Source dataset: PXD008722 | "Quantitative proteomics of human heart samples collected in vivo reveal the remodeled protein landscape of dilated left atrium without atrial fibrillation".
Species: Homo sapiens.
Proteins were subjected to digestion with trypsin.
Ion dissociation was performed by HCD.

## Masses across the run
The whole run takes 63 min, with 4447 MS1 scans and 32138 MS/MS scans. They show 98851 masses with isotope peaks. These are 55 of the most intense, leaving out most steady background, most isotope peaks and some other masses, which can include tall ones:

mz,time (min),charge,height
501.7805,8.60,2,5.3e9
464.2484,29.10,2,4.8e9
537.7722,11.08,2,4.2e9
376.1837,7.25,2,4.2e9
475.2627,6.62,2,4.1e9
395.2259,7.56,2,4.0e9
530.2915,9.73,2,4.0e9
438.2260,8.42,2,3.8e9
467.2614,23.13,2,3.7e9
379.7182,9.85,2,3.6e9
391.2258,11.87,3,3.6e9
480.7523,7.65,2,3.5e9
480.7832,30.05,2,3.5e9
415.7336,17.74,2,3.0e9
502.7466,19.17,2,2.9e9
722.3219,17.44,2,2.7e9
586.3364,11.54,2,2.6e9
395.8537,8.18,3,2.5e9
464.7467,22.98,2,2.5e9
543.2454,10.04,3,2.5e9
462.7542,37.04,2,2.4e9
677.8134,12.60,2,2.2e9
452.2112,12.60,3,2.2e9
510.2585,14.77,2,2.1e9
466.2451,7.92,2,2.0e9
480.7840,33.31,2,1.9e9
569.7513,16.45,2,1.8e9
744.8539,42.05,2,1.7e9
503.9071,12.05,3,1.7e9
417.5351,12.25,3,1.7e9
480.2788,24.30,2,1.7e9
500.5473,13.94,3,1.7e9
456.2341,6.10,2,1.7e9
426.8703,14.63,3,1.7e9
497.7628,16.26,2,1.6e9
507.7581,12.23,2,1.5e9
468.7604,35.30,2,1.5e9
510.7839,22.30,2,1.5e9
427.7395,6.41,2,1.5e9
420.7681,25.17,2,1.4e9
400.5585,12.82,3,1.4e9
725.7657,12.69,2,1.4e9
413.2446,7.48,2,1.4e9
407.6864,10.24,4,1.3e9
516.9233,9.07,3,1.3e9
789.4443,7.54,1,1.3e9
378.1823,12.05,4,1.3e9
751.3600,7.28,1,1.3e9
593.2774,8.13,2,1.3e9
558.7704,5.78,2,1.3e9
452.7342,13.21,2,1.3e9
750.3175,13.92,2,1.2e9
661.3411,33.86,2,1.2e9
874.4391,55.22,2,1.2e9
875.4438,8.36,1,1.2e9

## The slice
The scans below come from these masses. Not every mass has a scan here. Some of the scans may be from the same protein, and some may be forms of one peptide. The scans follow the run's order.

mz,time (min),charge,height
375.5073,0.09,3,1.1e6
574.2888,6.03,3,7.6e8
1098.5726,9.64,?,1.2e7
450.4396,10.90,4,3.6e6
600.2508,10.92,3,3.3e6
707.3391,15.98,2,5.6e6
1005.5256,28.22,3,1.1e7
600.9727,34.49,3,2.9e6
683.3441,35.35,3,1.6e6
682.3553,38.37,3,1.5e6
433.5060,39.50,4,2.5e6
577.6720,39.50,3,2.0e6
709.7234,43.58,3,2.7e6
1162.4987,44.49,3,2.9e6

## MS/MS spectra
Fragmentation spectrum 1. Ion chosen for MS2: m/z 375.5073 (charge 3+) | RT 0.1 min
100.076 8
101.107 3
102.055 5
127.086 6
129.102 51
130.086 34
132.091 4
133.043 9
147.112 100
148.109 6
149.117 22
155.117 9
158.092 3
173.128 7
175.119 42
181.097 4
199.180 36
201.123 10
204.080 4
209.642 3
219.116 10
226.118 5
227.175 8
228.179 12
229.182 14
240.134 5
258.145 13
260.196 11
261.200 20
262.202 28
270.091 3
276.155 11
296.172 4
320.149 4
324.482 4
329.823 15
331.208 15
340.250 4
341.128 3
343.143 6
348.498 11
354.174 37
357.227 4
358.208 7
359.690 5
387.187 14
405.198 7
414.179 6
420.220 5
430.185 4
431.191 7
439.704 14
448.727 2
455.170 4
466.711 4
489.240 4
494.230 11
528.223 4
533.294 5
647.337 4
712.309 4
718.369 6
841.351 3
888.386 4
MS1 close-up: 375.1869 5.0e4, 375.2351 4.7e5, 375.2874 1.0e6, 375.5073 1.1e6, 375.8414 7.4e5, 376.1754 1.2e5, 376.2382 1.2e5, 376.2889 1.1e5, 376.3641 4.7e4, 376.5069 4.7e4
Potential peptides:
1. M[Oxidation]VC[Carbamidomethyl]ANKEEK: 99%
What each peak is: 101.11 -> Imm-K | 102.06 -> Imm-E | 129.10 -> y1-18 | 130.09 -> y1-17 | 133.04 -> Imm-C(cam) | 147.11 -> y1 | 219.12 -> a2 | 258.15 -> y2-18 | 276.16 -> y2 | 343.14 -> b3-64 | 354.17 -> precursor-64^3 | 359.69 -> y6^2 | 387.19 -> y3-18 | 405.20 -> y3 | 414.18 -> b4-64 | 431.19 -> y7-17^2 | 439.70 -> y7^2 | 489.24 -> y8^2 | 528.22 -> b5-64 | 533.29 -> y4 | 647.34 -> y5 | 718.37 -> y6

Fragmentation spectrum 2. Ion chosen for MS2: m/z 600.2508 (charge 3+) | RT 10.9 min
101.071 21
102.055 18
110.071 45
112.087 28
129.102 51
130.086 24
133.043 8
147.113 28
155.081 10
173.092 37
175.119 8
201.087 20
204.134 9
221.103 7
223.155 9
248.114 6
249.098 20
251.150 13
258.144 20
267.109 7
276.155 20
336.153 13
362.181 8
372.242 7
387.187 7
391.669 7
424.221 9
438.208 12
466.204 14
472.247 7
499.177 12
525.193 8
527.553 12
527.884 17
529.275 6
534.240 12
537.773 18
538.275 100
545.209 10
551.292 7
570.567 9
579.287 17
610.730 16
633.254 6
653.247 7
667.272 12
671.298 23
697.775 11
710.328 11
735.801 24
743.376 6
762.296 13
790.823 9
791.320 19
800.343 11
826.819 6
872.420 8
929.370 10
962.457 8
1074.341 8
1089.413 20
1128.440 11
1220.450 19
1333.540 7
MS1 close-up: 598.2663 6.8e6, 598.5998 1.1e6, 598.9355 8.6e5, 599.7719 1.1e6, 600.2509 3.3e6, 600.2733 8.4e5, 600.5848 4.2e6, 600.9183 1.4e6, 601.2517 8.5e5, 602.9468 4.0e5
Potential peptides:
1. AEQHLMC[Carbamidomethyl]EEHEEEK: 99%
What each peak is: 101.07 -> Imm-Q | 102.06 -> Imm-E | 110.07 -> Imm-H | 129.10 -> y1-18 | 130.09 -> y1-17 | 133.04 -> Imm-C(cam) | 147.11 -> y1 | 173.09 -> a2 | 201.09 -> b2 | 223.16 -> int(HL-28) | 249.10 -> int(EH-18) | 251.15 -> int(HL) | 258.14 -> y2-18 | 267.11 -> int(EH) | 276.16 -> y2 | 336.15 -> y5^2 | 387.19 -> y3-18 | 391.67 -> y6-18^2 | 438.21 -> a4 | 466.20 -> b4 | 525.19 -> int(EEHE) | 534.24 -> y4 | 545.21 -> y8^2 | 551.29 -> a5 | 579.29 -> b5 | 610.73 -> y9^2 | 633.25 -> b10^2 | 667.27 -> y10^2 | 671.30 -> y5 | 697.78 -> b11^2 | 710.33 -> b6 | 735.80 -> y11^2 | 762.30 -> b12^2 | 790.82 -> y12-18^2 | 791.32 -> y12-17^2 | 800.34 -> y6 | 826.82 -> b13^2 | 1089.41 -> y8 | 1128.44 -> b9 | 1220.45 -> y9 | 1333.54 -> y10

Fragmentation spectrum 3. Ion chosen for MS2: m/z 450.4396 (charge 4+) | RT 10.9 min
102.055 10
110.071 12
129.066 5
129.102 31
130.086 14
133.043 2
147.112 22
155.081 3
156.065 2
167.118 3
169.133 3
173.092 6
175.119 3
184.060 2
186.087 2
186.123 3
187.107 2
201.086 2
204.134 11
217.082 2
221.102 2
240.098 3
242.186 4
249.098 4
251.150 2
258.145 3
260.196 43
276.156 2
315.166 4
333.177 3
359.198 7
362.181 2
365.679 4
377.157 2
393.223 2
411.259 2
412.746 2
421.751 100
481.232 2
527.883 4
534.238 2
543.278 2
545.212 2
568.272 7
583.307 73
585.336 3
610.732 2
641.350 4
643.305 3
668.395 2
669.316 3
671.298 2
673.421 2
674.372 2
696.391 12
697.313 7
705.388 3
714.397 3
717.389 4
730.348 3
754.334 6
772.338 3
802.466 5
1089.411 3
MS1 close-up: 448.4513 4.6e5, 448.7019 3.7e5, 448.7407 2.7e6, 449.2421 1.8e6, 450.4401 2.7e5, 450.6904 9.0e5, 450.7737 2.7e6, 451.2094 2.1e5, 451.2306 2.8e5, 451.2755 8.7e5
Same neutral mass as scan 2, at another charge and at about the same time. Recurring here: scan 2's b2, y1, y2, y4, y5, y8, y8^2 and y9^2.
Potential peptides:
1. AEQHLMC[Carbamidomethyl]EEHEEEK: 90%
What each peak is: 102.06 -> Imm-E | 110.07 -> Imm-H | 129.10 -> y1-18 | 130.09 -> y1-17 | 133.04 -> Imm-C(cam) | 147.11 -> y1 | 173.09 -> a2 | 201.09 -> b2 | 258.15 -> y2-18 | 276.16 -> y2 | 534.24 -> y4 | 545.21 -> y8^2 | 610.73 -> y9^2 | 671.30 -> y5 | 1089.41 -> y8

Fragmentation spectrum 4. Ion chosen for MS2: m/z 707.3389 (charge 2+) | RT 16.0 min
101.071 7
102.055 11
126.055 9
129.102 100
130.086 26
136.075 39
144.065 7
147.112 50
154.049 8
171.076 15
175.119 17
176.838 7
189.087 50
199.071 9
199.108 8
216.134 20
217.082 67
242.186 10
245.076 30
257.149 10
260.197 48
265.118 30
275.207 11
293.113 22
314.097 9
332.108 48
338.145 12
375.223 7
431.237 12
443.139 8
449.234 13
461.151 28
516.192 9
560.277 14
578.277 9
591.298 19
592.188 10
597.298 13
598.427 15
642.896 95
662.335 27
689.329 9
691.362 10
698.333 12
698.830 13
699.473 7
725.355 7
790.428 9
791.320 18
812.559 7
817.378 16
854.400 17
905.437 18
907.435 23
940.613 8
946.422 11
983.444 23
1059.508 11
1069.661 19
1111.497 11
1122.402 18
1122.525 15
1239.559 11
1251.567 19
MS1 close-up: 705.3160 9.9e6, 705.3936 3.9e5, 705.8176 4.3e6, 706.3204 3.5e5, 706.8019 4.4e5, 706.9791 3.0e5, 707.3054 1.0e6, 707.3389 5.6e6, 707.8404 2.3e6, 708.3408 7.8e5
Potential peptides:
1. [Gln->pyro-Glu]-QSRLEQEEQQR: 99%
What each peak is: 101.07 -> Imm-Q | 102.06 -> Imm-E | 171.08 -> a2 | 175.12 -> y1 | 199.07 -> b2 | 338.15 -> b3-17 | 431.24 -> y3 | 560.28 -> y4 | 597.30 -> b5 | 689.33 -> y5 | 698.33 -> precursor-18^2 | 698.83 -> precursor-17^2 | 725.36 -> b6 | 817.38 -> y6 | 854.40 -> b7 | 946.42 -> y7 | 983.44 -> b8 | 1059.51 -> y8 | 1111.50 -> b9 | 1239.56 -> b10

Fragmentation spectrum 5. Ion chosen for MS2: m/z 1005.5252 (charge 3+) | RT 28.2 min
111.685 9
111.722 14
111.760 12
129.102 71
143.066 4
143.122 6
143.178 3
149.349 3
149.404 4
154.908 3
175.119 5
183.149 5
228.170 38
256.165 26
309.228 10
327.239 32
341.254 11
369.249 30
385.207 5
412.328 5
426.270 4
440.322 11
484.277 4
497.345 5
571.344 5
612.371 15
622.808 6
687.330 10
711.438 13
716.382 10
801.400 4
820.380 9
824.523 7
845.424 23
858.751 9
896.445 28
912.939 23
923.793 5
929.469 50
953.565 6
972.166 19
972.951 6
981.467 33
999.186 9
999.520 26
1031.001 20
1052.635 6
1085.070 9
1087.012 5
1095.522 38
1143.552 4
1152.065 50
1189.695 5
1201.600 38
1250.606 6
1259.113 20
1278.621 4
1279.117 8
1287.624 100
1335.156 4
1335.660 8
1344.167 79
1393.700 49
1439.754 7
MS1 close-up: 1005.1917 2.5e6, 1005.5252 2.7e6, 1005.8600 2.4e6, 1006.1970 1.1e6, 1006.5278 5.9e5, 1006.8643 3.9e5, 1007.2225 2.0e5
Potential peptides: unidentified

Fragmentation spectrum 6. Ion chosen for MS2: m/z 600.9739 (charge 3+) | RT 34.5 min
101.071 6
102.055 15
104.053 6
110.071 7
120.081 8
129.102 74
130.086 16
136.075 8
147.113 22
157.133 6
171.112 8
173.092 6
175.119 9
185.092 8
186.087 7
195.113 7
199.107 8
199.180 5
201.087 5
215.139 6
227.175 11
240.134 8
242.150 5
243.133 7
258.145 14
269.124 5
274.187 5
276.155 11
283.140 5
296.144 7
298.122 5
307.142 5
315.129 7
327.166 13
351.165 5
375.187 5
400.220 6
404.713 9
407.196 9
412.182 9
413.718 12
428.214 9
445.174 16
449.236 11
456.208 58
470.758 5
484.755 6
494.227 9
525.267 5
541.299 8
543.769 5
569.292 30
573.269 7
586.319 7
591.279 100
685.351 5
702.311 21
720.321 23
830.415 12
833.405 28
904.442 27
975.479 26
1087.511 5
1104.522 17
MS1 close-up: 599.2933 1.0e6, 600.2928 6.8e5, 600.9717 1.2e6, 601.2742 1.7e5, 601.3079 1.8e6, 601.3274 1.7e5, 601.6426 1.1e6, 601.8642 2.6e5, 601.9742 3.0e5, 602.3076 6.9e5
Potential peptides:
1. KME[Dehydrated]EEILLLEDQNSK: 15%
2. KMEEE[Dehydrated]ILLLEDQNSK: 10%
3. KMEE[Dehydrated]EILLLEDQNSK: 10%
Same sequence; the site is what is uncertain.
What each peak is (top candidate): 101.07 -> Imm-Q | 102.06 -> Imm-E | 104.05 -> Imm-M | 129.10 -> y1-18 | 130.09 -> y1-17 | 147.11 -> y1 | 296.14 -> y5^2 | 315.13 -> b5^2 | 428.21 -> b7^2 | 484.76 -> b8^2 | 541.30 -> b9^2 | 573.27 -> y5-18 | 591.28 -> y5 | 702.31 -> y6-18 | 720.32 -> y6 | 833.41 -> y7

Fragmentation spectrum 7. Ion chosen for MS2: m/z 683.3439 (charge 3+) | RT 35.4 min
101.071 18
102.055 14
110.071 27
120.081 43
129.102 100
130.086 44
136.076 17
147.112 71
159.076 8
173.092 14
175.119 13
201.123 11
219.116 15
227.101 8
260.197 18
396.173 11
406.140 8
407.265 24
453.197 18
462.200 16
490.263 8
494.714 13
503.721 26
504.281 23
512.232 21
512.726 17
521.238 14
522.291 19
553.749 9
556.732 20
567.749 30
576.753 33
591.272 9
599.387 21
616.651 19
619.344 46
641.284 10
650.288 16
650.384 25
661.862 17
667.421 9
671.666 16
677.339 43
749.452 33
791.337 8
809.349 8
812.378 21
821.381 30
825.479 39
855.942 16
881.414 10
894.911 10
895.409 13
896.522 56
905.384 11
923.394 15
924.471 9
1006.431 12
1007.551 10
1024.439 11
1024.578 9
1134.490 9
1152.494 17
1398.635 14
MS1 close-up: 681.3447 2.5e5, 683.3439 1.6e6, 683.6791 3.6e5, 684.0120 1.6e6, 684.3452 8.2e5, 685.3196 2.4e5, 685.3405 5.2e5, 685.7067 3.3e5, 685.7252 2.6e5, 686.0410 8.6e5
Potential peptides:
1. EAHDRAENTQFVKDFLK: 99%
What each peak is: 101.07 -> Imm-Q | 102.06 -> a1 | 110.07 -> Imm-H | 120.08 -> Imm-F | 129.10 -> y1-18 | 130.09 -> y1-17 | 147.11 -> y1 | 173.09 -> a2 | 260.20 -> y2 | 396.17 -> b7-18^2 | 407.27 -> y3 | 453.20 -> b8-18^2 | 462.20 -> b8^2 | 490.26 -> int(FVKD) | 503.72 -> b9-18^2 | 504.28 -> y4-18 | 512.73 -> b9^2 | 522.29 -> y4 | 567.75 -> b10-18^2 | 576.75 -> b10^2 | 616.65 -> y15^3 | 641.28 -> b11-18^2 | 650.29 -> b11^2 | 650.38 -> y5 | 677.34 -> precursor-18^3 | 749.45 -> y6 | 791.34 -> b7-18 | 809.35 -> b7 | 812.38 -> b14-18^2 | 821.38 -> b14^2 | 855.94 -> y14^2 | 894.91 -> b15^2 | 895.41 -> b15^2+i | 896.52 -> y7 | 905.38 -> b8-18 | 923.39 -> b8 | 924.47 -> y15^2 | 1006.43 -> b9-18 | 1007.55 -> y8-17 | 1024.44 -> b9 | 1024.58 -> y8 | 1134.49 -> b10-18 | 1152.49 -> b10 | 1398.64 -> b12

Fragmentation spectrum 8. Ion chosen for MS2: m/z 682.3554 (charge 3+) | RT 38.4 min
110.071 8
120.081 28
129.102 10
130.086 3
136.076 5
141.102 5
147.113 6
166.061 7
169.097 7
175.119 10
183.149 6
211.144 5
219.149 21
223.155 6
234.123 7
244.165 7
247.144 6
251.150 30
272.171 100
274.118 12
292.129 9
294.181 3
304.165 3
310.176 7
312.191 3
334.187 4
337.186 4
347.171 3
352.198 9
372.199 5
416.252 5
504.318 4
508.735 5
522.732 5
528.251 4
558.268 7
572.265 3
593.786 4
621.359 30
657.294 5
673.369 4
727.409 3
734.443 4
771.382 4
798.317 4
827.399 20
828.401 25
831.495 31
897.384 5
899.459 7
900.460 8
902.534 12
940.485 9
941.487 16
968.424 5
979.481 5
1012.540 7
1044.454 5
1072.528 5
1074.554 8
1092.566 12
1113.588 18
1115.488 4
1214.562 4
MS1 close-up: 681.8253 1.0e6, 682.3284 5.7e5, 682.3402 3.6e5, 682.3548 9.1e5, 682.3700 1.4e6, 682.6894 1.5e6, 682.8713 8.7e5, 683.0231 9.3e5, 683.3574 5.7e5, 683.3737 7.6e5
Potential peptides:
1. VFGAHKDC[Carbamidomethyl]EVAPLPTIYK: 99%
What each peak is: 110.07 -> Imm-H | 120.08 -> Imm-F | 129.10 -> y1-18 | 130.09 -> y1-17 | 136.08 -> Imm-Y | 147.11 -> y1 | 219.15 -> a2 | 247.14 -> b2 | 294.18 -> int(LPT-18) | 304.17 -> b3 | 310.18 -> y2 | 312.19 -> int(LPT) | 416.25 -> y7^2 | 522.73 -> b9^2 | 572.27 -> b10^2 | 621.36 -> y5 | 734.44 -> y6 | 831.50 -> y7 | 902.53 -> y8 | 1044.45 -> b9 | 1214.56 -> b11
Probably mixed in: LHTLGDNLLDPR, charge 2, m/z 682.37; its peaks: 175.12 -> y1 | 251.15 -> b2 | 272.17 -> y2 | 352.20 -> b3 | 727.41 -> y6 | 899.46 -> y8 | 1012.54 -> y9 | 1092.57 -> b10 | 1113.59 -> y10

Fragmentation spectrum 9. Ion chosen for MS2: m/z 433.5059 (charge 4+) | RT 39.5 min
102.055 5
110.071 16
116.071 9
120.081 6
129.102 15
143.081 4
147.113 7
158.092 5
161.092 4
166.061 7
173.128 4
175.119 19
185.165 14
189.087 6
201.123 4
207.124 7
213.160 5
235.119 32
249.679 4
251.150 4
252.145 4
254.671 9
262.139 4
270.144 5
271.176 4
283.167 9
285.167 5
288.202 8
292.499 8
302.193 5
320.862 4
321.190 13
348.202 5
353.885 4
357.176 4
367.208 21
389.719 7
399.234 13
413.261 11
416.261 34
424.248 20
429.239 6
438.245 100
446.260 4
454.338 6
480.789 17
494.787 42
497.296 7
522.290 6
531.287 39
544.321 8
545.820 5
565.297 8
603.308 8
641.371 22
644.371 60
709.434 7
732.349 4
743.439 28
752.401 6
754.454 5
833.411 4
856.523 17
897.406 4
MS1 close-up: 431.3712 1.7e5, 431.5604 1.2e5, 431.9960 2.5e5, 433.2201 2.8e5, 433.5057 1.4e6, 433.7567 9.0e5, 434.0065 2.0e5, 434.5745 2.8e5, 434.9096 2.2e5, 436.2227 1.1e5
Potential peptides:
1. RAGKLDPHLVLDQLR: 99%
What each peak is: 110.07 -> Imm-H | 158.09 -> y1-17 | 175.12 -> y1 | 185.17 -> int(LV-28) | 207.12 -> int(PH-28) | 213.16 -> int(LV) | 235.12 -> int(PH) | 251.15 -> int(HL) | 254.67 -> b5-18^2 | 271.18 -> y2-17 | 285.17 -> b3 | 288.20 -> y2 | 292.50 -> b8^3 | 321.19 -> b6^2 | 348.20 -> int(PHL) | 357.18 -> int(LDQ) | 399.23 -> y3-17 | 413.26 -> b4 | 416.26 -> y3 | 429.24 -> b8-18^2 | 438.25 -> b8^2 | 494.79 -> b9^2 | 497.30 -> y8^2 | 531.29 -> y4 | 544.32 -> b10^2 | 545.82 -> y9^2 | 641.37 -> b6 | 644.37 -> y5 | 743.44 -> y6 | 856.52 -> y7

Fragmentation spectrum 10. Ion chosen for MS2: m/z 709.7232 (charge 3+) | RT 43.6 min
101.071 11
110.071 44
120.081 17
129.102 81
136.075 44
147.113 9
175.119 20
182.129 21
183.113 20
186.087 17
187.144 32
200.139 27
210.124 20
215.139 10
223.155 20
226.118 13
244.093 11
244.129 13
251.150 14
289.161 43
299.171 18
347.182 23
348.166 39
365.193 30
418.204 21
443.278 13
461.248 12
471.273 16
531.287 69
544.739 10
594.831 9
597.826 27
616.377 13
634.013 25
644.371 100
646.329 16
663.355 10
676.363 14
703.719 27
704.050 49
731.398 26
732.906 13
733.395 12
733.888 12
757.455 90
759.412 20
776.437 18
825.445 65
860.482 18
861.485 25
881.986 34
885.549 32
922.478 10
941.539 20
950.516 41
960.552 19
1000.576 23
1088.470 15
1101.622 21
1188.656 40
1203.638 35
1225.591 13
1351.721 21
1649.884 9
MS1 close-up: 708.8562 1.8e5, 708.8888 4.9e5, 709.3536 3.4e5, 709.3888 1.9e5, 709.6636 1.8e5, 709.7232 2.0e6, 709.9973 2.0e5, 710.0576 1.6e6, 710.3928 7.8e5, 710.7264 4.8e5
Potential peptides:
1. QVHIGQLYSTDKLIIENR: 99%
What each peak is: 101.07 -> a1 | 110.07 -> Imm-H | 136.08 -> Imm-Y | 175.12 -> y1 | 186.09 -> int(GQ) | 200.14 -> a2 | 210.12 -> b2-18 | 223.16 -> int(HI-28) | 244.09 -> int(EN) | 244.13 -> int(DK) | 251.15 -> int(HI) | 289.16 -> y2 | 299.17 -> int(IGQ) | 347.18 -> b3-18 | 348.17 -> b3-17 | 365.19 -> b3 | 418.20 -> y3 | 443.28 -> y7^2 | 461.25 -> b4-17 | 531.29 -> y4 | 594.83 -> y10^2 | 634.01 -> y16^3 | 644.37 -> y5 | 646.33 -> b6-17 | 663.36 -> b6 | 676.36 -> y11^2 | 703.72 -> precursor-18^3 | 704.05 -> precursor-17^3 | 732.91 -> y12^2 | 733.40 -> b13-18^2 | 733.89 -> b13-17^2 | 757.46 -> y6 | 759.41 -> b7-17 | 776.44 -> b7 | 825.45 -> y14^2 | 881.99 -> y15^2 | 885.55 -> y7 | 922.48 -> b8-17 | 950.52 -> y16^2 | 1000.58 -> y8 | 1101.62 -> y9 | 1188.66 -> y10 | 1225.59 -> b11-17 | 1351.72 -> y11 | 1649.88 -> y14

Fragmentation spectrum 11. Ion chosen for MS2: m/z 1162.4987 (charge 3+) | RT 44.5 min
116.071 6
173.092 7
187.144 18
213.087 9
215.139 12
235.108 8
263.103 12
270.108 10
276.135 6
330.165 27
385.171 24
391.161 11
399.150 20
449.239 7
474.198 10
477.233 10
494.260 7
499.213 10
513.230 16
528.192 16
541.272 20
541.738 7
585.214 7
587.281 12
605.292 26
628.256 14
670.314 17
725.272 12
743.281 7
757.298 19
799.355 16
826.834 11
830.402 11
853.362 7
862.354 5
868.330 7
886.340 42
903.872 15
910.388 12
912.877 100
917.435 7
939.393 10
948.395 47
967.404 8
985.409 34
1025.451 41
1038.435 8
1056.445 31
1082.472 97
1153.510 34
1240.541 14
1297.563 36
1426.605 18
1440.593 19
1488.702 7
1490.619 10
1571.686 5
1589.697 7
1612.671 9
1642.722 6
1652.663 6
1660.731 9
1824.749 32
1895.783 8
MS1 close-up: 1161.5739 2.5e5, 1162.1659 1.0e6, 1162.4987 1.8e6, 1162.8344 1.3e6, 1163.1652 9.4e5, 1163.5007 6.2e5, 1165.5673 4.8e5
Potential peptides:
1. TIDFQPGASGEEEEVAPDGEEGSAGPEEERPDGP at M+1: 99%
What each peak is: 116.07 -> y1 | 173.09 -> y2 | 187.14 -> a2 | 213.09 -> int(PD) | 215.14 -> b2 | 235.11 -> int(DF-28) | 263.10 -> int(DF) | 270.11 -> y3-18 | 276.14 -> int(FQ) | 330.17 -> b3 | 385.17 -> y4 | 391.16 -> int(DFQ) | 399.15 -> int(PDGE) | 449.24 -> a4 | 477.23 -> b4 | 499.21 -> int(PGASGE) | 513.23 -> y9^2 | 528.19 -> int(PDGEE) | 541.27 -> y5 | 541.74 -> y10^2 | 585.21 -> int(PDGEEG) | 587.28 -> b5-18 | 605.29 -> b5 | 670.31 -> y6 | 799.36 -> y7 | 830.40 -> b8 | 903.87 -> y18-18^2 | 910.39 -> y8-18 | 912.88 -> y18^2 | 917.44 -> b9 | 939.39 -> y19-18^2 | 948.40 -> y19^2 | 1025.45 -> y9 | 1082.47 -> y10 | 1153.51 -> y11 | 1240.54 -> y12 | 1297.56 -> y13 | 1426.61 -> y14 | 1440.59 -> y29^2 | 1490.62 -> b14 | 1571.69 -> b15-18 | 1589.70 -> b15 | 1612.67 -> y16 | 1642.72 -> b16-18 | 1660.73 -> b16 | 1824.75 -> y18 | 1895.78 -> y19

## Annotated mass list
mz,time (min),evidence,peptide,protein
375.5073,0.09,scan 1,M[Oxidation]VC[Carbamidomethyl]ANKEEK,GSR
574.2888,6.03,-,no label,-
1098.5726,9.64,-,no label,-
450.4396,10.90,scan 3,AEQHLMC[Carbamidomethyl]EEHEEEK,TRIM54
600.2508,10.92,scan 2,AEQHLMC[Carbamidomethyl]EEHEEEK,TRIM54
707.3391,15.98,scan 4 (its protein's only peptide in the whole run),[Gln->pyro-Glu]-QSRLEQEEQQR,TIMM50 (rests on one peptide)
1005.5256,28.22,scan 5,no label,-
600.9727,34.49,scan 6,KME[Dehydrated]EEILLLEDQNSK (only a guess),"MYH10, if the peptide is right"
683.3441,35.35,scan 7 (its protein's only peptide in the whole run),EAHDRAENTQFVKDFLK,HMOX2 (rests on one peptide)
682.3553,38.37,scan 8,VFGAHKDC[Carbamidomethyl]EVAPLPTIYK,TRIM54
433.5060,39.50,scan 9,RAGKLDPHLVLDQLR,MYH10
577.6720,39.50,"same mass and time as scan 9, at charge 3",RAGKLDPHLVLDQLR,MYH10
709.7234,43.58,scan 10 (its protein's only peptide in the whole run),QVHIGQLYSTDKLIIENR,LYRM4 (rests on one peptide)
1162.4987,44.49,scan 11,TIDFQPGASGEEEEVAPDGEEGSAGPEEERPDGP at M+1,TRIM54

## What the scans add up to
- Scans 2, 3, 8 and 11: 3 peptides of Tripartite motif-containing protein 54 (TRIM54, Q9BYV2). These scans cover residues 120-133, 151-168 and 325-358 of its 358 residues.